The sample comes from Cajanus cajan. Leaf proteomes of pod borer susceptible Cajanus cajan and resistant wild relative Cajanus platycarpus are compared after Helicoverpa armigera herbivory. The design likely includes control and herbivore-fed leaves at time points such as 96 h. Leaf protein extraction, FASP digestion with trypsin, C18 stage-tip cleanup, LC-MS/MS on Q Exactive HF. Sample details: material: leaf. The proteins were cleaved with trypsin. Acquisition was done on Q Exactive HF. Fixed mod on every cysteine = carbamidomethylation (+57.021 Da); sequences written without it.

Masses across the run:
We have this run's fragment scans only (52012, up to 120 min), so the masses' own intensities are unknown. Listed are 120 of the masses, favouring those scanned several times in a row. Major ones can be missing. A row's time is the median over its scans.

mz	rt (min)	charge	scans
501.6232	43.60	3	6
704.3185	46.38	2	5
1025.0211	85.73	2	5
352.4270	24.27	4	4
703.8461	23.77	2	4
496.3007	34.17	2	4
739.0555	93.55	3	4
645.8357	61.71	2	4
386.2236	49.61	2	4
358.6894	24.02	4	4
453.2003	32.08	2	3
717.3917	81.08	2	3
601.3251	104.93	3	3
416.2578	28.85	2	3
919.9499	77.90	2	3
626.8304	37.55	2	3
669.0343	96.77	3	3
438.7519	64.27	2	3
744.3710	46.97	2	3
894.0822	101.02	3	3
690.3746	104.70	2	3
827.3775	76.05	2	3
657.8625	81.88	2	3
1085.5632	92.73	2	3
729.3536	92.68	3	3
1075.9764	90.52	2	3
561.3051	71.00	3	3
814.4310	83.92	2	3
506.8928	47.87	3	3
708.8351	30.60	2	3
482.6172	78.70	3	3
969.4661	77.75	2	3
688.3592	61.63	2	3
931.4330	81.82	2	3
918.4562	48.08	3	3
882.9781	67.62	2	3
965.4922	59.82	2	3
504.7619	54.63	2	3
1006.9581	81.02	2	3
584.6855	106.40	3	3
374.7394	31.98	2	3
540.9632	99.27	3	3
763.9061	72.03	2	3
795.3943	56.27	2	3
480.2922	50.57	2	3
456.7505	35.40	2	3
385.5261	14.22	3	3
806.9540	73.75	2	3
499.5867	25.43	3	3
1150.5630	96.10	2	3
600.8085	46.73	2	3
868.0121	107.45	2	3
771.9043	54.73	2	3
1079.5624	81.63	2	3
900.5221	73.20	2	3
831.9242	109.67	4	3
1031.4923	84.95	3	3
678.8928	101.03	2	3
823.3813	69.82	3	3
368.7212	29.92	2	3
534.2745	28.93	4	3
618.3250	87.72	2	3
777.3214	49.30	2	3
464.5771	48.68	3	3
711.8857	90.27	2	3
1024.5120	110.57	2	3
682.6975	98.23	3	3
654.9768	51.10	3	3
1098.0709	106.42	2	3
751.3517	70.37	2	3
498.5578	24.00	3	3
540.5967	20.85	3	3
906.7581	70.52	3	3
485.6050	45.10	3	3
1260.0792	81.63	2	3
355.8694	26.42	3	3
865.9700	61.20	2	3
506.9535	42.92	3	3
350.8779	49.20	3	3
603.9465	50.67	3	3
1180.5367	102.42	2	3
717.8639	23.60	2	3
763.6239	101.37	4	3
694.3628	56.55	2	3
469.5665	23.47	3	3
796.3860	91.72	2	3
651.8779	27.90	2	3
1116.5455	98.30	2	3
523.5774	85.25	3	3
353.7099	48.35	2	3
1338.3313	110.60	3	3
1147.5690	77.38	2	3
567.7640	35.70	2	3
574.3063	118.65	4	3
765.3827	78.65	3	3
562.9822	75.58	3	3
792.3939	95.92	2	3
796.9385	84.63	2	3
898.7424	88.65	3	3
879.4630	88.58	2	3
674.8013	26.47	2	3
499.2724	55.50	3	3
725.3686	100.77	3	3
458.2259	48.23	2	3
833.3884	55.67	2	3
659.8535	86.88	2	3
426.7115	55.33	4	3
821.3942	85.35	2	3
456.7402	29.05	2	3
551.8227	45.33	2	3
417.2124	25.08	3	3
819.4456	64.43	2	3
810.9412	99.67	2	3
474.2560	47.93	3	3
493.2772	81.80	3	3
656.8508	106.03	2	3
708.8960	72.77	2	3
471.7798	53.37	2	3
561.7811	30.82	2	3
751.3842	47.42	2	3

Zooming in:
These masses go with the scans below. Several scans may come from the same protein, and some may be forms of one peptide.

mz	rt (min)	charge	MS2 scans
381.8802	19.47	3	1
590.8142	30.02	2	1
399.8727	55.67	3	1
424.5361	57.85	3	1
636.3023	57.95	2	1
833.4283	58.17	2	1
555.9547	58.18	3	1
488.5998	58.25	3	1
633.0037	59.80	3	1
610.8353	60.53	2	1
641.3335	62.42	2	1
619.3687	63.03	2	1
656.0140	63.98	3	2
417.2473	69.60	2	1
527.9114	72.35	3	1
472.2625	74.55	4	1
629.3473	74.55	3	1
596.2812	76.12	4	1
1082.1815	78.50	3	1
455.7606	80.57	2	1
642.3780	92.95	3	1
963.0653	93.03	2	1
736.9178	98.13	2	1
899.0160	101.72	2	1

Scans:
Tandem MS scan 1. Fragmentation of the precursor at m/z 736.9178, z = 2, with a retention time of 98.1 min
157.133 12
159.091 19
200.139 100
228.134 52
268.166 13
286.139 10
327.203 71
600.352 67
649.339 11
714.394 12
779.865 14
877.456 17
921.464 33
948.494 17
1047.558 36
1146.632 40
Proposed sequence: NLVVVAYNPLGWK
Match confidence: 99%
Protein: Alpha-mannosidase (KK1_041802, A0A151R392)
Peak labels:
157.133 12 ?
159.091 19 imm W
200.139 100 a2
228.134 52 b2
268.166 13 PLG internal
286.139 10 ?
327.203 71 b3
600.352 67 y5
649.339 11 ?
714.394 12 y6
779.865 14 ?
877.456 17 y7
921.464 33 ?
948.494 17 y8
1047.558 36 y9
1146.632 40 y10

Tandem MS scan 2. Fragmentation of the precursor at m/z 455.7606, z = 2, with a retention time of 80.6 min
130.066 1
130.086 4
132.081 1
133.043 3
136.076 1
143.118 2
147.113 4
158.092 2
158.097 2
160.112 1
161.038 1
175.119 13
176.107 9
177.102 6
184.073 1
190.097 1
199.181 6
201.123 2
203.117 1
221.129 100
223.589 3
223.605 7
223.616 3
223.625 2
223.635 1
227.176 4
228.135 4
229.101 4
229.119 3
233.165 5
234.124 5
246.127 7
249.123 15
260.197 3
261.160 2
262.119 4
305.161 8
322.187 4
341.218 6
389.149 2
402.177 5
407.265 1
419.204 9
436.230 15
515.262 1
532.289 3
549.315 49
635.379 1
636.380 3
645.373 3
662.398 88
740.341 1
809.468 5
Proposed sequence: TFIINFR
Match confidence: 99%
Protein: Alpha-mannosidase (KK1_041802, A0A151R392)
Peak labels:
130.066 1 ?
130.086 4 ?
132.081 1 ?
133.043 3 ?
136.076 1 ?
143.118 2 ?
147.113 4 ?
158.092 2 y1-NH3
158.097 2 ?
160.112 1 ?
161.038 1 ?
175.119 13 y1
176.107 9 ?
177.102 6 ?
184.073 1 ?
190.097 1 ?
199.181 6 II-CO internal
201.123 2 ?
203.117 1 ?
221.129 100 a2
223.589 3 ?
223.605 7 ?
223.616 3 ?
223.625 2 ?
223.635 1 ?
227.176 4 II internal
228.135 4 IN internal
229.101 4 ?
229.119 3 ?
233.165 5 FI-CO internal
234.124 5 NF-CO internal
246.127 7 ?
249.123 15 b2
260.197 3 ?
261.160 2 FI internal
262.119 4 NF internal
305.161 8 y2-NH3
322.187 4 y2
341.218 6 IIN internal
389.149 2 ?
402.177 5 ?
407.265 1 ?
419.204 9 y3-NH3
436.230 15 y3
515.262 1 ?
532.289 3 y4-NH3
549.315 49 y4
635.379 1 ?
636.380 3 ?
645.373 3 y5-NH3
662.398 88 y5
740.341 1 ?
809.468 5 y6

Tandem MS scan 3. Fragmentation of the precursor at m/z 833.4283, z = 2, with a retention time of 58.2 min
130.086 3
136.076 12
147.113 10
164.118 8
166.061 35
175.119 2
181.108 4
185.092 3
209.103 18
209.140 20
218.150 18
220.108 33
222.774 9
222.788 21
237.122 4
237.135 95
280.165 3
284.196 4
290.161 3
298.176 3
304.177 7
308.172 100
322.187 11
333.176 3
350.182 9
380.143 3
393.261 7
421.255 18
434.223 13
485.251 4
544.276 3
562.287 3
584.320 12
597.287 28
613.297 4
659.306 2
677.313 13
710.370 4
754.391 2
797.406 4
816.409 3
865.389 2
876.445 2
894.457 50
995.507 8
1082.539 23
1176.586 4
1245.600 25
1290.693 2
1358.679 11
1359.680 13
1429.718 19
Proposed sequence: VHALYSTPSIYTDAK
Match confidence: 99%
Protein: Alpha-mannosidase (KK1_041802, A0A151R392)
Peak labels:
130.086 3 y1-NH3
136.076 12 imm Y
147.113 10 y1
164.118 8 ?
166.061 35 ?
175.119 2 ?
181.108 4 HA-CO internal
185.092 3 PS internal
209.103 18 HA internal
209.140 20 a2
218.150 18 y2
220.108 33 ?
222.774 9 ?
222.788 21 ?
237.122 4 ?
237.135 95 b2
280.165 3 PSI-H2O internal
284.196 4 ?
290.161 3 b3-H2O
298.176 3 PSI internal
304.177 7 ?
308.172 100 b3
322.187 11 HAL internal
333.176 3 y3
350.182 9 ?
380.143 3 YTD internal
393.261 7 a4
421.255 18 b4
434.223 13 y4
485.251 4 HALY internal
544.276 3 ?
562.287 3 PSIYT internal
584.320 12 b5
597.287 28 y5
613.297 4 ?
659.306 2 ?
677.313 13 PSIYTD internal
710.370 4 y6
754.391 2 b7-H2O
797.406 4 y7
816.409 3 ?
865.389 2 ?
876.445 2 y8-H2O
894.457 50 y8
995.507 8 y9
1082.539 23 y10
1176.586 4 ?
1245.600 25 y11
1290.693 2 ?
1358.679 11 y12
1359.680 13 y12 M+1
1429.718 19 y13

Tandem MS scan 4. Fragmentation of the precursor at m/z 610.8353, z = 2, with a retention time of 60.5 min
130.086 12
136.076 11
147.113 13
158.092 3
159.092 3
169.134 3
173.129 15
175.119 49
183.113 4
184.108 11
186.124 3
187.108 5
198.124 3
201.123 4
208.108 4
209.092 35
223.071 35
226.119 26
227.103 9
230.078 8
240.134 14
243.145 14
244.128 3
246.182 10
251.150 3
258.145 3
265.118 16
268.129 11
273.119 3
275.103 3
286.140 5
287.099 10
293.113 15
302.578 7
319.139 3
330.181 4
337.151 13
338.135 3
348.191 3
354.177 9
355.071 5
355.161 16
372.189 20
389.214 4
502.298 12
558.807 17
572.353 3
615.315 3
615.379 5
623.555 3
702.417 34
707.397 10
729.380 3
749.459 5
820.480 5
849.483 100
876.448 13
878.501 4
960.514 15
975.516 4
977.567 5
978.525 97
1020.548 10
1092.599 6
Proposed sequence: NKEFSILVDR
Match confidence: 99%
Protein: Alpha-mannosidase (KK1_041802, A0A151R392)
Peak labels:
130.086 12 ?
136.076 11 ?
147.113 13 ?
158.092 3 y1-NH3
159.092 3 ?
169.134 3 ?
173.129 15 SI-CO internal
175.119 49 y1
183.113 4 SI-H2O internal
184.108 11 ?
186.124 3 ?
187.108 5 ?
198.124 3 ?
201.123 4 SI internal
208.108 4 ?
209.092 35 ?
223.071 35 ?
226.119 26 b2-NH3
227.103 9 ?
230.078 8 ?
240.134 14 KE-H2O internal
243.145 14 b2
244.128 3 ?
246.182 10 ?
251.150 3 ?
258.145 3 KE internal
265.118 16 ?
268.129 11 ?
273.119 3 y2-NH3
275.103 3 ?
286.140 5 ?
287.099 10 ?
293.113 15 ?
302.578 7 ?
319.139 3 ?
330.181 4 FSI-H2O internal
337.151 13 ?
338.135 3 ?
348.191 3 FSI internal
354.177 9 b3-H2O
355.071 5 ?
355.161 16 b3-NH3
372.189 20 b3
389.214 4 y3
502.298 12 y4
558.807 17 ?
572.353 3 ?
615.315 3 ?
615.379 5 y5
623.555 3 ?
702.417 34 y6
707.397 10 ?
729.380 3 ?
749.459 5 ?
820.480 5 ?
849.483 100 y7
876.448 13 ?
878.501 4 ?
960.514 15 y8-H2O
975.516 4 ?
977.567 5 ?
978.525 97 y8
1020.548 10 ?
1092.599 6 ?

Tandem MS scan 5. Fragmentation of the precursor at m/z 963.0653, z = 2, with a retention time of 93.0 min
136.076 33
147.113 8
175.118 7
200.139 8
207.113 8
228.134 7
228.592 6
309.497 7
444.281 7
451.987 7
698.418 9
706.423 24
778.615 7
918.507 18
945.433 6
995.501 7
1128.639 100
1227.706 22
Proposed sequence: KIQSQLVPIPDAYLALR
Match confidence: 90%
Protein: Alpha-mannosidase (KK1_041802, A0A151R392)
Peak labels:
136.076 33 imm Y
147.113 8 ?
175.118 7 y1
200.139 8 ?
207.113 8 ?
228.134 7 ?
228.592 6 ?
309.497 7 ?
444.281 7 ?
451.987 7 ?
698.418 9 b6
706.423 24 y6
778.615 7 ?
918.507 18 y8
945.433 6 ?
995.501 7 ?
1128.639 100 y10
1227.706 22 y11

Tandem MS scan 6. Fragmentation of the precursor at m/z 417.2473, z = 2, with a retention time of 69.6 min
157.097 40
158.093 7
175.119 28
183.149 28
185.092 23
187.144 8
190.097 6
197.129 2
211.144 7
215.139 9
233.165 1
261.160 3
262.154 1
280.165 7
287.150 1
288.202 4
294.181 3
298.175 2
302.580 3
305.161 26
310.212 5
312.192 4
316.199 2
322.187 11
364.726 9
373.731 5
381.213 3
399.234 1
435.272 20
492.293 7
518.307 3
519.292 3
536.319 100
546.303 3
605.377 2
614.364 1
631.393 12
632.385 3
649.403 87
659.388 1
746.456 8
Proposed sequence: SPLTIFR
Match confidence: 99%
Protein: Alpha-mannosidase (KK1_041802, A0A151R392)
Peak labels:
157.097 40 a2
158.093 7 y1-NH3
175.119 28 y1
183.149 28 PL-CO internal
185.092 23 b2
187.144 8 LT-CO internal
190.097 6 ?
197.129 2 LT-H2O internal
211.144 7 PL internal
215.139 9 LT internal
233.165 1 IF-CO internal
261.160 3 IF internal
262.154 1 ?
280.165 7 b3-H2O
287.150 1 ?
288.202 4 ?
294.181 3 PLT-H2O internal
298.175 2 b3
302.580 3 ?
305.161 26 y2-NH3
310.212 5 ?
312.192 4 PLT internal
316.199 2 y5-H2O^2+
322.187 11 y2
364.726 9 y6-H2O^2+
373.731 5 y6^2+
381.213 3 b4-H2O
399.234 1 ?
435.272 20 y3
492.293 7 ?
518.307 3 y4-H2O
519.292 3 y4-NH3
536.319 100 y4
546.303 3 ?
605.377 2 ?
614.364 1 ?
631.393 12 y5-H2O
632.385 3 ?
649.403 87 y5
659.388 1 ?
746.456 8 y6

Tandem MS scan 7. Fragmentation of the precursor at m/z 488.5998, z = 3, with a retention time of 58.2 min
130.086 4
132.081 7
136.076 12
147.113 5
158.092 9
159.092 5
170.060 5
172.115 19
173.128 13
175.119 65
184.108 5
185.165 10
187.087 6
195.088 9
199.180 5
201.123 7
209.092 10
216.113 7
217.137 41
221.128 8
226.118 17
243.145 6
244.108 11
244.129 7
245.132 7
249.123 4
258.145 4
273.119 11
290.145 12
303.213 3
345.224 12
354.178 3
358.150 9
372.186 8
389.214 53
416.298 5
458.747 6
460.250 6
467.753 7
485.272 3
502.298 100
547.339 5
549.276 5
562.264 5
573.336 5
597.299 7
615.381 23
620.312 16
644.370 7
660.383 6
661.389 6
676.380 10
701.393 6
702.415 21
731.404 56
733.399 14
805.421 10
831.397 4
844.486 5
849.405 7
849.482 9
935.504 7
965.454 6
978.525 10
Compared with scan 4, the neutral mass is about 243.12 Da heavier. The peaks in common include that scan's y1, y3, y4, y5, y6, y7 and y8.
Proposed sequence: DKNKEFSILVDR
Match confidence: 99%
Protein: Alpha-mannosidase (KK1_041802, A0A151R392)
Peak labels:
130.086 4 ?
132.081 7 ?
136.076 12 ?
147.113 5 ?
158.092 9 y1-NH3
159.092 5 ?
170.060 5 ?
172.115 19 ?
173.128 13 SI-CO internal
175.119 65 y1
184.108 5 ?
185.165 10 ?
187.087 6 ?
195.088 9 ?
199.180 5 ?
201.123 7 SI internal
209.092 10 ?
216.113 7 ?
217.137 41 ?
221.128 8 ?
226.118 17 b2-H2O
243.145 6 KN internal
244.108 11 ?
244.129 7 b2
245.132 7 ?
249.123 4 ?
258.145 4 KE internal
273.119 11 y2-NH3
290.145 12 y2
303.213 3 ?
345.224 12 ?
354.178 3 ?
358.150 9 ?
372.186 8 y3-NH3
389.214 53 y3
416.298 5 ?
458.747 6 ?
460.250 6 ?
467.753 7 ?
485.272 3 y4-NH3
502.298 100 y4
547.339 5 ?
549.276 5 ?
562.264 5 ?
573.336 5 ?
597.299 7 b5-H2O
615.381 23 y5
620.312 16 ?
644.370 7 ?
660.383 6 ?
661.389 6 ?
676.380 10 ?
701.393 6 ?
702.415 21 y6
731.404 56 ?
733.399 14 ?
805.421 10 ?
831.397 4 b7-H2O
844.486 5 ?
849.405 7 b7
849.482 9 y7
935.504 7 ?
965.454 6 ?
978.525 10 y8
Looks chimeric with: MISAIDAVR/2 at m/z 488.27, with b2 245.132, y3 345.224, y4 460.250, y5 573.336, y6 644.370, y7 731.404, y8 844.486

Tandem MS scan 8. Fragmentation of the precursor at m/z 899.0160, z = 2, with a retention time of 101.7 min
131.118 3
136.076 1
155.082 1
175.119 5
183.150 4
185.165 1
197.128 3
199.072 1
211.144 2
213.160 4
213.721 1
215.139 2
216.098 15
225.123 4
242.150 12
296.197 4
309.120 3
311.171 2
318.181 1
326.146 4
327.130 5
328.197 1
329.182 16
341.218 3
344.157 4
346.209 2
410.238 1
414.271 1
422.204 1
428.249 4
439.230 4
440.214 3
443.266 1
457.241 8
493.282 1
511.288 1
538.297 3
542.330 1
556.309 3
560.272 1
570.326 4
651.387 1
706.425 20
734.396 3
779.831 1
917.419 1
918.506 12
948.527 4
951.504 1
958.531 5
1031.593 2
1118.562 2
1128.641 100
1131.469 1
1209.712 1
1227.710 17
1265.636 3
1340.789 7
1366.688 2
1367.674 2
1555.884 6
Compared with scan 5, the neutral mass is about 128.10 Da lighter. The peaks in common include scan 5's y1, y6, y8, y10 and y11. Moved by the same mass: scan 5's b6 to 570.326 (b5 here).
Proposed sequence: IQSQLVPIPDAYLALR
Match confidence: 99%
Protein: Alpha-mannosidase (KK1_041802, A0A151R392)
Peak labels:
131.118 3 ?
136.076 1 imm Y
155.082 1 ?
175.119 5 y1
183.150 4 PI-CO internal
185.165 1 LV-CO internal
197.128 3 VP internal
199.072 1 ?
211.144 2 PI internal
213.160 4 LV internal
213.721 1 ?
215.139 2 ?
216.098 15 QS internal
225.123 4 b2-NH3
242.150 12 b2
296.197 4 ?
309.120 3 ?
311.171 2 b3-H2O
318.181 1 ?
326.146 4 QSQ-H2O internal
327.130 5 ?
328.197 1 ?
329.182 16 b3
341.218 3 QLV internal
344.157 4 QSQ internal
346.209 2 ?
410.238 1 ?
414.271 1 ?
422.204 1 ?
428.249 4 SQLV internal
439.230 4 b4-H2O
440.214 3 b4-NH3
443.266 1 ?
457.241 8 b4
493.282 1 ?
511.288 1 ?
538.297 3 ?
542.330 1 a5
556.309 3 y10-NH3^2+
560.272 1 PDAYL internal
570.326 4 b5
651.387 1 b6-H2O
706.425 20 y6
734.396 3 ?
779.831 1 ?
917.419 1 ?
918.506 12 y8
948.527 4 ?
951.504 1 ?
958.531 5 ?
1031.593 2 y9
1118.562 2 ?
1128.641 100 y10
1131.469 1 ?
1209.712 1 ?
1227.710 17 y11
1265.636 3 ?
1340.789 7 y12
1366.688 2 ?
1367.674 2 ?
1555.884 6 y14

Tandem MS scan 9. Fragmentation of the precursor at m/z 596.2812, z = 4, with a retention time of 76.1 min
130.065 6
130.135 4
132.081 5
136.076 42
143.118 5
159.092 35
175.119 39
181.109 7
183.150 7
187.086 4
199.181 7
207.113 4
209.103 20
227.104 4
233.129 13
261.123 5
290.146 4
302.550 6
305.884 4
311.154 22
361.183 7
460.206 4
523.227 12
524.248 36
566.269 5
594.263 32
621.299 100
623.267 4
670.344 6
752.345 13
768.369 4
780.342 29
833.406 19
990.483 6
Proposed sequence: HAANEAWPIKTDDYFPYADR at M+2
Match confidence: 99%
Protein: Alpha-mannosidase (KK1_041802, A0A151R392)
Peak labels:
130.065 6 ?
130.135 4 ?
132.081 5 ?
136.076 42 imm Y
143.118 5 ?
159.092 35 imm W
175.119 39 y1
181.109 7 a2
183.150 7 ?
187.086 4 ?
199.181 7 ?
207.113 4 ?
209.103 20 b2
227.104 4 ?
233.129 13 PY-CO internal
261.123 5 PY internal
290.146 4 y2
302.550 6 ?
305.884 4 ?
311.154 22 y5^2+
361.183 7 y3
460.206 4 KTDD internal
523.227 12 b5
524.248 36 y4
566.269 5 a6
594.263 32 b6
621.299 100 y5
623.267 4 ?
670.344 6 PIKTDD internal
752.345 13 a7
768.369 4 y6
780.342 29 b7
833.406 19 ?
990.483 6 b9

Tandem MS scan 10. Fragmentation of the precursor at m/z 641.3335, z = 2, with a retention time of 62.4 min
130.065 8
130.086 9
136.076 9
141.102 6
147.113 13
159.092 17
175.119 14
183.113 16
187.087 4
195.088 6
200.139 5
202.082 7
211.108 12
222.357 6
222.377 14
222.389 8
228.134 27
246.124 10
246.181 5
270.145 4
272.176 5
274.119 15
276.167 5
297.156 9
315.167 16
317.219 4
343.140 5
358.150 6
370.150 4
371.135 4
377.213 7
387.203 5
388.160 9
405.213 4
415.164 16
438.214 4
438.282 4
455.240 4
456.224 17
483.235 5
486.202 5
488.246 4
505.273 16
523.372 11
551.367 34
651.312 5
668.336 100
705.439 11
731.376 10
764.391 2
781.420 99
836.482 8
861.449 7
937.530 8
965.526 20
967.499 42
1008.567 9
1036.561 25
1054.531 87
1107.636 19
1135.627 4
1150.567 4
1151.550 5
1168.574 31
Proposed sequence: INSWIYQTTR
Match confidence: 99%
Protein: Alpha-mannosidase (KK1_041802, A0A151R392)
Peak labels:
130.065 8 ?
130.086 9 ?
136.076 9 imm Y
141.102 6 ?
147.113 13 ?
159.092 17 imm W
175.119 14 y1
183.113 16 ?
187.087 4 ?
195.088 6 ?
200.139 5 a2
202.082 7 NS internal
211.108 12 b2-NH3
222.357 6 ?
222.377 14 ?
222.389 8 ?
228.134 27 b2
246.124 10 SW-CO internal
246.181 5 ?
270.145 4 ?
272.176 5 ?
274.119 15 SW internal
276.167 5 y2
297.156 9 b3-H2O
315.167 16 b3
317.219 4 ?
343.140 5 ?
358.150 6 ?
370.150 4 NSW-H2O internal
371.135 4 ?
377.213 7 y3
387.203 5 SWI internal
388.160 9 NSW internal
405.213 4 IYQ internal
415.164 16 ?
438.214 4 ?
438.282 4 ?
455.240 4 ?
456.224 17 ?
483.235 5 b4-H2O
486.202 5 ?
488.246 4 y4-NH3
505.273 16 y4
523.372 11 ?
551.367 34 ?
651.312 5 y5-NH3
668.336 100 y5
705.439 11 ?
731.376 10 ?
764.391 2 y6-NH3
781.420 99 y6
836.482 8 ?
861.449 7 ?
937.530 8 ?
965.526 20 ?
967.499 42 y7
1008.567 9 ?
1036.561 25 ?
1054.531 87 y8
1107.636 19 ?
1135.627 4 ?
1150.567 4 y9-H2O
1151.550 5 y9-NH3
1168.574 31 y9
Looks chimeric with: RAPLIPGMEAVK/2 at m/z 641.37, with y1 147.113, y2 246.181, y3 317.219, b4 438.282, b5 551.367, b7 705.439, y7 731.376, b8 836.482, b9 965.526, b10 1036.561, b11 1135.627

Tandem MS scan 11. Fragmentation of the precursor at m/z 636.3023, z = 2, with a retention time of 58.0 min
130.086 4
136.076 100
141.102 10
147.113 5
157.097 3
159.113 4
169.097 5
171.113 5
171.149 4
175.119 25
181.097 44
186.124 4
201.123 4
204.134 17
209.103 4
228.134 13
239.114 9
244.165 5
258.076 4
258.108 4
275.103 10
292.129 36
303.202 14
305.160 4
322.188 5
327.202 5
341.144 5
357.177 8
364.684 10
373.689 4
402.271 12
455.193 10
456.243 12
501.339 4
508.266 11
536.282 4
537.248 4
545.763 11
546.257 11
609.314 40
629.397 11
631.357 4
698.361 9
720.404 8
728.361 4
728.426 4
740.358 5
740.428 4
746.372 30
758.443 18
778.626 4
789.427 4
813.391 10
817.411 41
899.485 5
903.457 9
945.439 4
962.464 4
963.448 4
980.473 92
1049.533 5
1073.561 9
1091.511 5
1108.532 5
Proposed sequence: YQYAHTWFR
Match confidence: 99%
Protein: Alpha-mannosidase (KK1_041802, A0A151R392)
Peak labels:
130.086 4 ?
136.076 100 imm Y
141.102 10 ?
147.113 5 ?
157.097 3 ?
159.113 4 ?
169.097 5 ?
171.113 5 ?
171.149 4 ?
175.119 25 y1
181.097 44 ?
186.124 4 ?
201.123 4 ?
204.134 17 ?
209.103 4 AH internal
228.134 13 ?
239.114 9 HT internal
244.165 5 ?
258.076 4 ?
258.108 4 ?
275.103 10 b2-NH3
292.129 36 b2
303.202 14 ?
305.160 4 y4^2+
322.188 5 y2
327.202 5 ?
341.144 5 ?
357.177 8 ?
364.684 10 y5-H2O^2+
373.689 4 y5^2+
402.271 12 ?
455.193 10 b3
456.243 12 ?
501.339 4 ?
508.266 11 y3
536.282 4 ?
537.248 4 ?
545.763 11 y8-H2O^2+
546.257 11 y8-NH3^2+
609.314 40 y4
629.397 11 ?
631.357 4 ?
698.361 9 ?
720.404 8 ?
728.361 4 y5-H2O
728.426 4 ?
740.358 5 ?
740.428 4 ?
746.372 30 y5
758.443 18 ?
778.626 4 ?
789.427 4 ?
813.391 10 ?
817.411 41 y6
899.485 5 ?
903.457 9 ?
945.439 4 ?
962.464 4 y7-H2O
963.448 4 y7-NH3
980.473 92 y7
1049.533 5 ?
1073.561 9 ?
1091.511 5 y8-NH3
1108.532 5 y8
Looks chimeric with: TPVHTIASNAGVEGAVVVGK/3 at m/z 636.02, with y1 147.113, y2 204.134, y3 303.202, y4 402.271, y5 501.339, b5 536.282, y7 629.397, b7 720.404, y8 758.443, b11 1049.533

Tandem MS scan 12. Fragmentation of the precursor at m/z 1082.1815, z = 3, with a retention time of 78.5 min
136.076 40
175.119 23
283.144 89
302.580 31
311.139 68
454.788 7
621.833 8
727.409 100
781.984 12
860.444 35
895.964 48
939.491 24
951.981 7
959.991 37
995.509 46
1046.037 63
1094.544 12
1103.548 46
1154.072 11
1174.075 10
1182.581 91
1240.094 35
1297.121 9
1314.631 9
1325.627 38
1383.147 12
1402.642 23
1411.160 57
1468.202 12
Proposed sequence: FYIGNGNDGTDTAQASGAYVFRPDGSPTPIR
Match confidence: 99%
Protein: Alpha-mannosidase (KK1_041802, A0A151R392)
Peak labels:
136.076 40 imm Y
175.119 23 y1
283.144 89 a2
302.580 31 ?
311.139 68 b2
454.788 7 ?
621.833 8 y11^2+
727.409 100 y7
781.984 12 ?
860.444 35 y16^2+
895.964 48 y17^2+
939.491 24 y9
951.981 7 ?
959.991 37 y18^2+
995.509 46 y19^2+
1046.037 63 y20^2+
1094.544 12 y21-H2O^2+
1103.548 46 y21^2+
1154.072 11 y22^2+
1174.075 10 y23-NH3^2+
1182.581 91 y23^2+
1240.094 35 y24^2+
1297.121 9 y25^2+
1314.631 9 ?
1325.627 38 y26^2+
1383.147 12 ?
1402.642 23 y28-NH3^2+
1411.160 57 y28^2+
1468.202 12 ?

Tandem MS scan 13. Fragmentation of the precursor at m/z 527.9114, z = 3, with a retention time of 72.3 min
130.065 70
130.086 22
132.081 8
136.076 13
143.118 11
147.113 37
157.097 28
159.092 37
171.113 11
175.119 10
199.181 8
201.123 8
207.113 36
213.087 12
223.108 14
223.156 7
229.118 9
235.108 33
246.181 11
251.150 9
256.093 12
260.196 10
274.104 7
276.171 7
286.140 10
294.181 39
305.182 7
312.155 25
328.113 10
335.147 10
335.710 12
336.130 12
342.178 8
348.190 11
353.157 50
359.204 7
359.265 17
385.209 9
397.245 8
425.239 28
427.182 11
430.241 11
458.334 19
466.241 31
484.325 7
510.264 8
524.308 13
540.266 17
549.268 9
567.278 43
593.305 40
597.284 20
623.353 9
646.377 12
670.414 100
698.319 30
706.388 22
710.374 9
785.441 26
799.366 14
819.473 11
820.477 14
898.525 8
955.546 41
Proposed sequence: TNHIMWTMGTDFK
Match confidence: 99%
Protein: Alpha-mannosidase (KK1_041802, A0A151R392)
Peak labels:
130.065 70 ?
130.086 22 y1-NH3
132.081 8 ?
136.076 13 ?
143.118 11 ?
147.113 37 y1
157.097 28 ?
159.092 37 imm W
171.113 11 ?
175.119 10 ?
199.181 8 ?
201.123 8 ?
207.113 36 ?
213.087 12 ?
223.108 14 ?
223.156 7 ?
229.118 9 ?
235.108 33 ?
246.181 11 ?
251.150 9 ?
256.093 12 GTD-H2O internal
260.196 10 ?
274.104 7 GTD internal
276.171 7 y2-H2O
286.140 10 ?
294.181 39 y2
305.182 7 ?
312.155 25 ?
328.113 10 ?
335.147 10 b3-H2O
335.710 12 ?
336.130 12 b3-NH3
342.178 8 ?
348.190 11 ?
353.157 50 b3
359.204 7 ?
359.265 17 ?
385.209 9 ?
397.245 8 ?
425.239 28 ?
427.182 11 ?
430.241 11 ?
458.334 19 ?
466.241 31 b4
484.325 7 ?
510.264 8 ?
524.308 13 ?
540.266 17 ?
549.268 9 y5-H2O
567.278 43 y5
593.305 40 ?
597.284 20 b5
623.353 9 ?
646.377 12 ?
670.414 100 ?
698.319 30 y6
706.388 22 ?
710.374 9 ?
785.441 26 ?
799.366 14 y7
819.473 11 ?
820.477 14 ?
898.525 8 ?
955.546 41 ?
Looks chimeric with: VGLDPDVLVK/2 at m/z 527.81, with b2 157.097, y2 246.181, y3 359.265, b4 385.209, y4 458.334, y6 670.414, y7 785.441, y8 898.525, y9 955.546

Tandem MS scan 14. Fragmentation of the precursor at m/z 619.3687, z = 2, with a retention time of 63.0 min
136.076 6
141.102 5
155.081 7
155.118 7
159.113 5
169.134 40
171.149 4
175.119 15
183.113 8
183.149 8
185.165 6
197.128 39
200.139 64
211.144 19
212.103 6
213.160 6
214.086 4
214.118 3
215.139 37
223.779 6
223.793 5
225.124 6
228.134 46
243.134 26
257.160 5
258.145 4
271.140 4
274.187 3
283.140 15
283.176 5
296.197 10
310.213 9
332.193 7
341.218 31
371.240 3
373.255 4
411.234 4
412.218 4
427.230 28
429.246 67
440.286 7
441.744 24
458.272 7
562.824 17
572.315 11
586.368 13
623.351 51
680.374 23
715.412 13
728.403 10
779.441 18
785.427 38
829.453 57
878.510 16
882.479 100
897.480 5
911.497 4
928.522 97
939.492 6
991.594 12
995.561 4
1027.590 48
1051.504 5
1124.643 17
Proposed sequence: IPVVNENVVVR
Match confidence: 99%
Protein: Alpha-mannosidase (KK1_041802, A0A151R392)
Peak labels:
136.076 6 ?
141.102 5 ?
155.081 7 ?
155.118 7 ?
159.113 5 ?
169.134 40 ?
171.149 4 ?
175.119 15 y1
183.113 8 ?
183.149 8 a2
185.165 6 ?
197.128 39 ?
200.139 64 ?
211.144 19 b2
212.103 6 ?
213.160 6 ?
214.086 4 ?
214.118 3 ?
215.139 37 ?
223.779 6 ?
223.793 5 ?
225.124 6 ?
228.134 46 ?
243.134 26 ?
257.160 5 y2-NH3
258.145 4 ?
271.140 4 ?
274.187 3 y2
283.140 15 ?
283.176 5 ?
296.197 10 PVV internal
310.213 9 b3
332.193 7 ?
341.218 31 ?
371.240 3 ?
373.255 4 y3
411.234 4 ?
412.218 4 ?
427.230 28 ?
429.246 67 ?
440.286 7 ?
441.744 24 ?
458.272 7 ?
562.824 17 y10^2+
572.315 11 ?
586.368 13 y5
623.351 51 ?
680.374 23 ?
715.412 13 y6
728.403 10 ?
779.441 18 ?
785.427 38 ?
829.453 57 y7
878.510 16 ?
882.479 100 ?
897.480 5 ?
911.497 4 y8-NH3
928.522 97 y8
939.492 6 ?
991.594 12 ?
995.561 4 ?
1027.590 48 y9
1051.504 5 ?
1124.643 17 y10
Looks chimeric with: ELLPGGVNSPVR/2 at m/z 619.35, with b2 243.134, y3 371.240, y4 458.272, y5 572.315, y7 728.403, y8 785.427, y9 882.479, y10 995.561

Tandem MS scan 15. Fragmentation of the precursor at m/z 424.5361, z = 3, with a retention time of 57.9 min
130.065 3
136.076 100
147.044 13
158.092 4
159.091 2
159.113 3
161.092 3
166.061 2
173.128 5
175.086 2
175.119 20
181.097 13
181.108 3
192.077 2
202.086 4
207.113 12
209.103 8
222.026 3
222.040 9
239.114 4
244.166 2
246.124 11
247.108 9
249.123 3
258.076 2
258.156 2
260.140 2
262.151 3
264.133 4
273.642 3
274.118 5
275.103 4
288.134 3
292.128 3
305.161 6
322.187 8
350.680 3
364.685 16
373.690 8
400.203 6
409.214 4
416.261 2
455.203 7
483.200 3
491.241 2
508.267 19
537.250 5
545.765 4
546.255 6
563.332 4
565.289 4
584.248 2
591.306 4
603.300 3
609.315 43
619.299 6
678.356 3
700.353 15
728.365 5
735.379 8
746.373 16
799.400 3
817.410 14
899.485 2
Same neutral mass as scan 11, in a different charge state and at about the same time. The peaks in common include scan 11's y1, y2, y3, y4, y4^2+, y5, y5^2+ and y6.
Proposed sequence: YQYAHTWFR
Match confidence: 99%
Protein: Alpha-mannosidase (KK1_041802, A0A151R392)
Peak labels:
130.065 3 ?
136.076 100 imm Y
147.044 13 ?
158.092 4 y1-NH3
159.091 2 imm W
159.113 3 ?
161.092 3 ?
166.061 2 ?
173.128 5 ?
175.086 2 ?
175.119 20 y1
181.097 13 ?
181.108 3 AH-CO internal
192.077 2 ?
202.086 4 ?
207.113 12 ?
209.103 8 AH internal
222.026 3 ?
222.040 9 ?
239.114 4 HT internal
244.166 2 ?
246.124 11 y3-NH3^2+
247.108 9 ?
249.123 3 ?
258.076 2 ?
258.156 2 ?
260.140 2 TW-CO internal
262.151 3 ?
264.133 4 a2
273.642 3 ?
274.118 5 b2-H2O
275.103 4 b2-NH3
288.134 3 TW internal
292.128 3 b2
305.161 6 y4^2+
322.187 8 y2
350.680 3 ?
364.685 16 y5-H2O^2+
373.690 8 y5^2+
400.203 6 y6-H2O^2+
409.214 4 ?
416.261 2 ?
455.203 7 ?
483.200 3 ?
491.241 2 y3-NH3
508.267 19 y3
537.250 5 ?
545.765 4 y8-H2O^2+
546.255 6 y8-NH3^2+
563.332 4 ?
565.289 4 ?
584.248 2 ?
591.306 4 y4-H2O
603.300 3 ?
609.315 43 y4
619.299 6 ?
678.356 3 ?
700.353 15 ?
728.365 5 y5-H2O
735.379 8 ?
746.373 16 y5
799.400 3 y6-H2O
817.410 14 y6
899.485 2 ?

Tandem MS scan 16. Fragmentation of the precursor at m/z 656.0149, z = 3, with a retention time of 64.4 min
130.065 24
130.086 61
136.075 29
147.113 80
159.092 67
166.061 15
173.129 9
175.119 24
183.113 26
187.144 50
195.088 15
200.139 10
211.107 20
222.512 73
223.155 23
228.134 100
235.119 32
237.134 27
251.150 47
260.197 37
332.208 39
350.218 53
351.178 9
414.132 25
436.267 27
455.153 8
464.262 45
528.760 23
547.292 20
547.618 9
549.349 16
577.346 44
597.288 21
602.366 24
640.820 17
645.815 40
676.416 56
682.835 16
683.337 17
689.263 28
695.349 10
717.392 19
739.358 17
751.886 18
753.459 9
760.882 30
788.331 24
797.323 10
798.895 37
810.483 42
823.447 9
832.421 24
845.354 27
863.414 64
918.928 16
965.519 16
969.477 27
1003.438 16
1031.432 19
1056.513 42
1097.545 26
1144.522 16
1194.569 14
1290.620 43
Proposed sequence: LNVHLVPHSHDDVGWLK
Match confidence: 65%
Next best: INVHLVPHSHDDVGWLK, 30%
The I/L forms fit the peaks equally well.
Protein: Alpha-mannosidase (KK1_041802, A0A151R392)
Peak labels for the leading candidate:
130.065 24 ?
130.086 61 y1-NH3
136.075 29 ?
147.113 80 y1
159.092 67 imm W
166.061 15 ?
173.129 9 ?
175.119 24 ?
183.113 26 ?
187.144 50 ?
195.088 15 ?
200.139 10 a2
211.107 20 b2-NH3
222.512 73 ?
223.155 23 HL-CO internal
228.134 100 b2
235.119 32 PH internal
237.134 27 VH internal
251.150 47 HL internal
260.197 37 y2
332.208 39 ?
350.218 53 VHL internal
351.178 9 NVH internal
414.132 25 ?
436.267 27 a4
455.153 8 SHDD internal
464.262 45 b4
528.760 23 y9^2+
547.292 20 ?
547.618 9 ?
549.349 16 a5
577.346 44 b5
597.288 21 y10^2+
602.366 24 y5
640.820 17 ?
645.815 40 y11^2+
676.416 56 b6
682.835 16 b12^2+
683.337 17 b12^2+ M+1
689.263 28 PHSHDD internal
695.349 10 y12^2+
717.392 19 y6
739.358 17 ?
751.886 18 y13^2+
753.459 9 ?
760.882 30 b14^2+
788.331 24 ?
797.323 10 ?
798.895 37 ?
810.483 42 ?
823.447 9 ?
832.421 24 y7
845.354 27 ?
863.414 64 ?
918.928 16 ?
965.519 16 ?
969.477 27 y8
1003.438 16 ?
1031.432 19 ?
1056.513 42 y9
1097.545 26 ?
1144.522 16 ?
1194.569 14 ?
1290.620 43 y11

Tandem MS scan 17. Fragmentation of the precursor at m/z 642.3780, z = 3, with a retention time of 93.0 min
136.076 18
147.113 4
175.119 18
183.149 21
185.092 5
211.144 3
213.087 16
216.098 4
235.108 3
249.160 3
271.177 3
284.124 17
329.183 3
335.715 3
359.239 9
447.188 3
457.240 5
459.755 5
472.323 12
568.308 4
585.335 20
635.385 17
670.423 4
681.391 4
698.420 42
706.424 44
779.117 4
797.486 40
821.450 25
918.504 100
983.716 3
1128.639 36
The same neutral mass as scan 5, in a different charge state and at about the same time. The peaks in common include that scan's b6, y1, y6, y8 and y10.
Proposed sequence: KIQSQLVPIPDAYLALR
Match confidence: 99%
Protein: Alpha-mannosidase (KK1_041802, A0A151R392)
Peak labels:
136.076 18 imm Y
147.113 4 ?
175.119 18 y1
183.149 21 PI-CO internal
185.092 5 PD-CO internal
211.144 3 PI internal
213.087 16 PD internal
216.098 4 QS internal
235.108 3 AY internal
249.160 3 ?
271.177 3 y2-NH3
284.124 17 PDA internal
329.183 3 IQS internal
335.715 3 ?
359.239 9 y3
447.188 3 PDAY internal
457.240 5 IQSQ internal
459.755 5 y8^2+
472.323 12 y4
568.308 4 b5-NH3
585.335 20 b5
635.385 17 y5
670.423 4 a6
681.391 4 b6-NH3
698.420 42 b6
706.424 44 y6
779.117 4 ?
797.486 40 b7
821.450 25 y7
918.504 100 y8
983.716 3 ?
1128.639 36 y10

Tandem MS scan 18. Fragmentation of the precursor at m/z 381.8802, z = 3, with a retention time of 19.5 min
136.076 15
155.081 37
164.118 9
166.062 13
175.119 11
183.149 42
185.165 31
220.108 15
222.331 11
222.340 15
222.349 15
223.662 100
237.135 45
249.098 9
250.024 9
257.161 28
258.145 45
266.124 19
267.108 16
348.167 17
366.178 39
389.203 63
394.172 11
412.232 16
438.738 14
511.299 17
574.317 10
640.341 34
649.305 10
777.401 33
Proposed sequence: GPIVHEVHQK
Match confidence: 99%
Protein: Alpha-mannosidase (KK1_041802, A0A151R392)
Peak labels:
136.076 15 ?
155.081 37 b2
164.118 9 ?
166.062 13 ?
175.119 11 ?
183.149 42 ?
185.165 31 ?
220.108 15 ?
222.331 11 ?
222.340 15 ?
222.349 15 ?
223.662 100 ?
237.135 45 ?
249.098 9 ?
250.024 9 ?
257.161 28 y2-H2O
258.145 45 y2-NH3
266.124 19 ?
267.108 16 ?
348.167 17 VHE-H2O internal
366.178 39 VHE internal
389.203 63 y6^2+
394.172 11 ?
412.232 16 y3
438.738 14 y7^2+
511.299 17 y4
574.317 10 ?
640.341 34 y5
649.305 10 ?
777.401 33 y6

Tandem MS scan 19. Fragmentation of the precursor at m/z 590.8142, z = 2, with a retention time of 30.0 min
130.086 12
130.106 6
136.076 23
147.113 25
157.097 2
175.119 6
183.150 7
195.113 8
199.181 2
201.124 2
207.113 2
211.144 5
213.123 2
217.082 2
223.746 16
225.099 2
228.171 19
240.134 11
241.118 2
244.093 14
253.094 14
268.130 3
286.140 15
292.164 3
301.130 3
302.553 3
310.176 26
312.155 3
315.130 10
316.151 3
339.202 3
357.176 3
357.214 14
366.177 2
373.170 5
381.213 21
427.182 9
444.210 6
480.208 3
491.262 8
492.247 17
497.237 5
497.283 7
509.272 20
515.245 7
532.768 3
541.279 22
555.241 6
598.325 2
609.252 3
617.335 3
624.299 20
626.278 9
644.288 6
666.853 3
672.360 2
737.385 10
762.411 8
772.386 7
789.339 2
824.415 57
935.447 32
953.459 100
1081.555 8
Proposed sequence: VKESIDQAYK
Match confidence: 99%
Protein: Alpha-mannosidase (KK1_041802, A0A151R392)
Peak labels:
130.086 12 y1-NH3
130.106 6 ?
136.076 23 imm Y
147.113 25 y1
157.097 2 ?
175.119 6 ?
183.150 7 ?
195.113 8 ?
199.181 2 ?
201.124 2 SI internal
207.113 2 ?
211.144 5 b2-NH3
213.123 2 ?
217.082 2 ES internal
223.746 16 ?
225.099 2 ?
228.171 19 b2
240.134 11 ?
241.118 2 ?
244.093 14 DQ internal
253.094 14 ?
268.130 3 ?
286.140 15 ?
292.164 3 y2-H2O
301.130 3 ?
302.553 3 ?
310.176 26 y2
312.155 3 ?
315.130 10 DQA internal
316.151 3 SID internal
339.202 3 b3-H2O
357.176 3 IDQ internal
357.214 14 b3
366.177 2 ?
373.170 5 ?
381.213 21 y3
427.182 9 ?
444.210 6 SIDQ internal
480.208 3 ?
491.262 8 y4-H2O
492.247 17 y4-NH3
497.237 5 ?
497.283 7 ?
509.272 20 y4
515.245 7 ?
532.768 3 y9-NH3^2+
541.279 22 y9^2+
555.241 6 ?
598.325 2 ?
609.252 3 ?
617.335 3 ?
624.299 20 y5
626.278 9 ?
644.288 6 ?
666.853 3 ?
672.360 2 b6
737.385 10 y6
762.411 8 ?
772.386 7 ?
789.339 2 ?
824.415 57 y7
935.447 32 y8-H2O
953.459 100 y8
1081.555 8 y9

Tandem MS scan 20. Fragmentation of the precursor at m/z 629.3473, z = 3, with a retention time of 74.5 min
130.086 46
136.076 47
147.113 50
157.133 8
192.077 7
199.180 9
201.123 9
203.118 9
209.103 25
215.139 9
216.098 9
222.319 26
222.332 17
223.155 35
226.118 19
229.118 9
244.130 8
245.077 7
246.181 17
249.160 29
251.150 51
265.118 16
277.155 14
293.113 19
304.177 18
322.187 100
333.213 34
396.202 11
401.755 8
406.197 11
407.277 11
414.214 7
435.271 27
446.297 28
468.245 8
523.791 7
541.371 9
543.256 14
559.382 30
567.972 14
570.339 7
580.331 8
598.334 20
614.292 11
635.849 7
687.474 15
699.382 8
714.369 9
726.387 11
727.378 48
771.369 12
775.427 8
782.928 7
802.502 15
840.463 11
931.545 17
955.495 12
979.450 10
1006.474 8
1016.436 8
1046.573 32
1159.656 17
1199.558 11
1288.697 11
Proposed sequence: LAHLYEIDEDKLLSVK
Match confidence: 99%
Protein: Alpha-mannosidase (KK1_041802, A0A151R392)
Peak labels:
130.086 46 y1-NH3
136.076 47 imm Y
147.113 50 y1
157.133 8 a2
192.077 7 ?
199.180 9 ?
201.123 9 LS internal
203.118 9 ?
209.103 25 AH internal
215.139 9 y4-NH3^2+
216.098 9 ?
222.319 26 ?
222.332 17 ?
223.155 35 HL-CO internal
226.118 19 ?
229.118 9 ID internal
244.130 8 DK internal
245.077 7 DE internal
246.181 17 y2
249.160 29 LY-CO internal
251.150 51 HL internal
265.118 16 YE-CO internal
277.155 14 LY internal
293.113 19 YE internal
304.177 18 b3-H2O
322.187 100 b3
333.213 34 y3
396.202 11 ?
401.755 8 y7^2+
406.197 11 LYE internal
407.277 11 a4
414.214 7 HLY internal
435.271 27 b4
446.297 28 y4
468.245 8 ?
523.791 7 y9^2+
541.371 9 y5-H2O
543.256 14 HLYE internal
559.382 30 y5
567.972 14 y14^3+
570.339 7 a5
580.331 8 y10^2+
598.334 20 b5
614.292 11 ?
635.849 7 y11-H2O^2+
687.474 15 y6
699.382 8 a6
714.369 9 ?
726.387 11 y12^2+
727.378 48 b6
771.369 12 ?
775.427 8 ?
782.928 7 y13^2+
802.502 15 y7
840.463 11 b7
931.545 17 y8
955.495 12 b8
979.450 10 ?
1006.474 8 ?
1016.436 8 ?
1046.573 32 y9
1159.656 17 y10
1199.558 11 b10
1288.697 11 y11

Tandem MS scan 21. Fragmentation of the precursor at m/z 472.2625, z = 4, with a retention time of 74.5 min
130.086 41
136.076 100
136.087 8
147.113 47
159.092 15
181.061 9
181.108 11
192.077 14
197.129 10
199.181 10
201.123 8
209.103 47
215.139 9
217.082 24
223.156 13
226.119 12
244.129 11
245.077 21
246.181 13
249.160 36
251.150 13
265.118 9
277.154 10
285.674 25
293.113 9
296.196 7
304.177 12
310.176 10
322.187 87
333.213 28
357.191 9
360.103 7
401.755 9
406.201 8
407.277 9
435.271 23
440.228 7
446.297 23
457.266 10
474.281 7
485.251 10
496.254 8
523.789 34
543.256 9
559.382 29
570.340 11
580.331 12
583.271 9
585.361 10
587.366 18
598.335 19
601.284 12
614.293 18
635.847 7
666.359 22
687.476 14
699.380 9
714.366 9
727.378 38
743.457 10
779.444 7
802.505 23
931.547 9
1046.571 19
Same neutral mass as scan 20, at another charge and at about the same time. The peaks in common include that scan's y5, y6, y7, y7^2+, y8, y9, y9^2+ and y10^2+.
Proposed sequence: LAHLYEIDEDKLLSVK
Match confidence: 99%
Protein: Alpha-mannosidase (KK1_041802, A0A151R392)
Peak labels:
130.086 41 y1-NH3
136.076 100 imm Y
136.087 8 ?
147.113 47 y1
159.092 15 ?
181.061 9 ?
181.108 11 AH-CO internal
192.077 14 ?
197.129 10 ?
199.181 10 ?
201.123 8 LS internal
209.103 47 AH internal
215.139 9 y4-NH3^2+
217.082 24 DE-CO internal
223.156 13 HL-CO internal
226.119 12 ?
244.129 11 DK internal
245.077 21 DE internal
246.181 13 y2
249.160 36 LY-CO internal
251.150 13 HL internal
265.118 9 YE-CO internal
277.154 10 LY internal
285.674 25 ?
293.113 9 YE internal
296.196 7 ?
304.177 12 b3-H2O
310.176 10 ?
322.187 87 b3
333.213 28 y3
357.191 9 ?
360.103 7 DED internal
401.755 9 y7^2+
406.201 8 LYE internal
407.277 9 a4
435.271 23 b4
440.228 7 ?
446.297 23 y4
457.266 10 ?
474.281 7 ?
485.251 10 AHLY internal
496.254 8 ?
523.789 34 y9^2+
543.256 9 HLYE internal
559.382 29 y5
570.340 11 a5
580.331 12 y10^2+
583.271 9 ?
585.361 10 ?
587.366 18 ?
598.335 19 b5
601.284 12 ?
614.293 18 ?
635.847 7 y11-H2O^2+
666.359 22 ?
687.476 14 y6
699.380 9 a6
714.366 9 ?
727.378 38 b6
743.457 10 ?
779.444 7 ?
802.505 23 y7
931.547 9 y8
1046.571 19 y9

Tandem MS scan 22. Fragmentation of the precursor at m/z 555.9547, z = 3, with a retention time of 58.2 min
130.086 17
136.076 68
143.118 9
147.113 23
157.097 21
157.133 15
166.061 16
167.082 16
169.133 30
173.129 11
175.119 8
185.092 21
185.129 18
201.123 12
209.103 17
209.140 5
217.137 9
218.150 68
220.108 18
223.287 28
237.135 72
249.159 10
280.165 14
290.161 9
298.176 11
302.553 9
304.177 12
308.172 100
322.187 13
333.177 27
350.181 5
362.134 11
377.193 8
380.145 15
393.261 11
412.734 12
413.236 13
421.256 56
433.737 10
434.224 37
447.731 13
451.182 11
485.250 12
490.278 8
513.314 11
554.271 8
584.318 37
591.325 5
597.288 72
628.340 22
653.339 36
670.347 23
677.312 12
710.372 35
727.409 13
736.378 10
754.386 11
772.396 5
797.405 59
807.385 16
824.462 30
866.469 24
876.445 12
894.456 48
The same neutral mass as scan 3, at another charge and at about the same time. Shared peaks include that scan's y1, y2, y3, y4, y5, y6, y7 and y8.
Proposed sequence: VHALYSTPSIYTDAK
Match confidence: 99%
Protein: Alpha-mannosidase (KK1_041802, A0A151R392)
Peak labels:
130.086 17 y1-NH3
136.076 68 imm Y
143.118 9 ?
147.113 23 y1
157.097 21 PS-CO internal
157.133 15 AL-CO internal
166.061 16 ?
167.082 16 PS-H2O internal
169.133 30 ?
173.129 11 ?
175.119 8 ?
185.092 21 PS internal
185.129 18 AL internal
201.123 12 y2-NH3
209.103 17 y4-NH3^2+
209.140 5 a2
217.137 9 ?
218.150 68 y2
220.108 18 ?
223.287 28 ?
237.135 72 b2
249.159 10 ?
280.165 14 PSI-H2O internal
290.161 9 b3-H2O
298.176 11 PSI internal
302.553 9 ?
304.177 12 ?
308.172 100 b3
322.187 13 HAL internal
333.177 27 y3
350.181 5 ?
362.134 11 YTD-H2O internal
377.193 8 ?
380.145 15 YTD internal
393.261 11 a4
412.734 12 ?
413.236 13 ?
421.256 56 b4
433.737 10 ?
434.224 37 y4
447.731 13 y8^2+
451.182 11 YTDA internal
485.250 12 HALY internal
490.278 8 ?
513.314 11 ?
554.271 8 ?
584.318 37 b5
591.325 5 ?
597.288 72 y5
628.340 22 ?
653.339 36 b6-H2O
670.347 23 ?
677.312 12 PSIYTD internal
710.372 35 y6
727.409 13 ?
736.378 10 ?
754.386 11 b7-H2O
772.396 5 b7
797.405 59 y7
807.385 16 ?
824.462 30 ?
866.469 24 ?
876.445 12 y8-H2O
894.456 48 y8

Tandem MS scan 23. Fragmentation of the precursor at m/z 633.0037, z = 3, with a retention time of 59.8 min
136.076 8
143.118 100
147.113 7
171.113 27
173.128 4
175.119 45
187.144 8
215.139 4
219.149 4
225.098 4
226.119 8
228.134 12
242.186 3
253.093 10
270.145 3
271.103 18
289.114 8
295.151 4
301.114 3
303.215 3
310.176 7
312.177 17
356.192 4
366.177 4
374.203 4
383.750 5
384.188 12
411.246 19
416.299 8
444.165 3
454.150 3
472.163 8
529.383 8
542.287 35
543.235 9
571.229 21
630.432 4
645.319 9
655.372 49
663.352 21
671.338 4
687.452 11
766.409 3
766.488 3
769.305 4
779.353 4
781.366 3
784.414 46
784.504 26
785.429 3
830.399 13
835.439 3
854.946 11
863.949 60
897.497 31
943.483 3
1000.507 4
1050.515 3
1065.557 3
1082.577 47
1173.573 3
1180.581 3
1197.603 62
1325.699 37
Proposed sequence: AVGGSSIKDGQLELMVHR
Match confidence: 99%
Protein: Alpha-mannosidase (KK1_041802, A0A151R392)
Peak labels:
136.076 8 ?
143.118 100 a2
147.113 7 ?
171.113 27 b2
173.128 4 ?
175.119 45 y1
187.144 8 ?
215.139 4 ?
219.149 4 ?
225.098 4 ?
226.119 8 ?
228.134 12 b3
242.186 3 IK internal
253.093 10 ?
270.145 3 ?
271.103 18 ?
289.114 8 GGSS internal
295.151 4 y2-NH3
301.114 3 DGQ internal
303.215 3 ?
310.176 7 ?
312.177 17 y2
356.192 4 ?
366.177 4 ?
374.203 4 ?
383.750 5 ?
384.188 12 ?
411.246 19 y3
416.299 8 ?
444.165 3 ?
454.150 3 ?
472.163 8 ?
529.383 8 ?
542.287 35 y4
543.235 9 ?
571.229 21 ?
630.432 4 ?
645.319 9 ?
655.372 49 y5
663.352 21 y11^2+
671.338 4 ?
687.452 11 ?
766.409 3 y6-H2O
766.488 3 ?
769.305 4 ?
779.353 4 ?
781.366 3 ?
784.414 46 y6
784.504 26 ?
785.429 3 ?
830.399 13 ?
835.439 3 y15^2+
854.946 11 y16-H2O^2+
863.949 60 y16^2+
897.497 31 y7
943.483 3 ?
1000.507 4 b11
1050.515 3 ?
1065.557 3 y9-NH3
1082.577 47 y9
1173.573 3 ?
1180.581 3 y10-NH3
1197.603 62 y10
1325.699 37 y11
Looks chimeric with: SCSHVPLFVENKDNDPGTIIKR/4 at m/z 632.33, with y2 303.215, y3 416.299, b4 472.163, y4 529.383, b5 571.229, y5 630.432, y6 687.452, b7 781.366, y7 784.504

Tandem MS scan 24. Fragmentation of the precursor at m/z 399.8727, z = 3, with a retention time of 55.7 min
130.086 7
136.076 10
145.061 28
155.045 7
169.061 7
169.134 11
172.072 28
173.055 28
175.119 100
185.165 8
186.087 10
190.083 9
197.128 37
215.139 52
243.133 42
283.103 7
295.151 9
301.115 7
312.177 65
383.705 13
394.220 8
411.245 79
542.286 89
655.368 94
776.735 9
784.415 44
Proposed sequence: DGQLELMVHR
Match confidence: 50%
Next best: DGQIELMVHR, 50%
The I/L forms fit the peaks equally well.
Protein: Alpha-mannosidase (KK1_041802, A0A151R392)
Peak labels for the leading candidate:
130.086 7 ?
136.076 10 ?
145.061 28 a2
155.045 7 b2-H2O
169.061 7 ?
169.134 11 ?
172.072 28 ?
173.055 28 b2
175.119 100 y1
185.165 8 ?
186.087 10 GQ internal
190.083 9 ?
197.128 37 ?
215.139 52 LE-CO internal
243.133 42 LE internal
283.103 7 b3-H2O
295.151 9 y2-NH3
301.115 7 b3
312.177 65 y2
383.705 13 y6-H2O^2+
394.220 8 y3-NH3
411.245 79 y3
542.286 89 y4
655.368 94 y5
776.735 9 ?
784.415 44 y6

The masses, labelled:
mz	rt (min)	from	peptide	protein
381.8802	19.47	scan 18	GPIVHEVHQK	Alpha-mannosidase (A0A151R392)
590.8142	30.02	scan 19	VKESIDQAYK	Alpha-mannosidase (A0A151R392)
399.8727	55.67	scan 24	DGQLELMVHR (I or L uncertain)	Alpha-mannosidase (A0A151R392)
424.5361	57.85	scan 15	YQYAHTWFR	Alpha-mannosidase (A0A151R392)
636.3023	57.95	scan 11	YQYAHTWFR	Alpha-mannosidase (A0A151R392)
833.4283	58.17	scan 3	VHALYSTPSIYTDAK	Alpha-mannosidase (A0A151R392)
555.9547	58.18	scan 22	VHALYSTPSIYTDAK	Alpha-mannosidase (A0A151R392)
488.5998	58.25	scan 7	DKNKEFSILVDR	Alpha-mannosidase (A0A151R392)
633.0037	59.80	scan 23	AVGGSSIKDGQLELMVHR	Alpha-mannosidase (A0A151R392)
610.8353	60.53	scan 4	NKEFSILVDR	Alpha-mannosidase (A0A151R392)
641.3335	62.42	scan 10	INSWIYQTTR	Alpha-mannosidase (A0A151R392)
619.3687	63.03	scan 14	IPVVNENVVVR	Alpha-mannosidase (A0A151R392)
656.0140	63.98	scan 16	LNVHLVPHSHDDVGWLK (I or L uncertain)	Alpha-mannosidase (A0A151R392)
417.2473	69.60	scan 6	SPLTIFR	Alpha-mannosidase (A0A151R392)
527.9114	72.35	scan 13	TNHIMWTMGTDFK	Alpha-mannosidase (A0A151R392)
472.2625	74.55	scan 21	LAHLYEIDEDKLLSVK	Alpha-mannosidase (A0A151R392)
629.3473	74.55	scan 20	LAHLYEIDEDKLLSVK	Alpha-mannosidase (A0A151R392)
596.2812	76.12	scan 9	HAANEAWPIKTDDYFPYADR at M+2	Alpha-mannosidase (A0A151R392)
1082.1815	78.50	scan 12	FYIGNGNDGTDTAQASGAYVFRPDGSPTPIR	Alpha-mannosidase (A0A151R392)
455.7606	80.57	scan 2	TFIINFR	Alpha-mannosidase (A0A151R392)
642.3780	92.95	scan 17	KIQSQLVPIPDAYLALR	Alpha-mannosidase (A0A151R392)
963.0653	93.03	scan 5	KIQSQLVPIPDAYLALR	Alpha-mannosidase (A0A151R392)
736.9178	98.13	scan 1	NLVVVAYNPLGWK	Alpha-mannosidase (A0A151R392)
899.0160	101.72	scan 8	IQSQLVPIPDAYLALR	Alpha-mannosidase (A0A151R392)

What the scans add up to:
- Scans 1, 2, 3, 4, 5, 6, 7, 8, 9, 10, 11, 12, 13, 14, 15, 16, 17, 18, 19, 20, 21, 22, 23 and 24: 20 peptides of Alpha-mannosidase (KK1_041802, A0A151R392). These scans cover residues 38-54, 282-303, 330-364, 502-514, 521-531, 537-553, 642-682, 687-713, 797-826, 933-948 and 1019-1025 of its 1026 residues.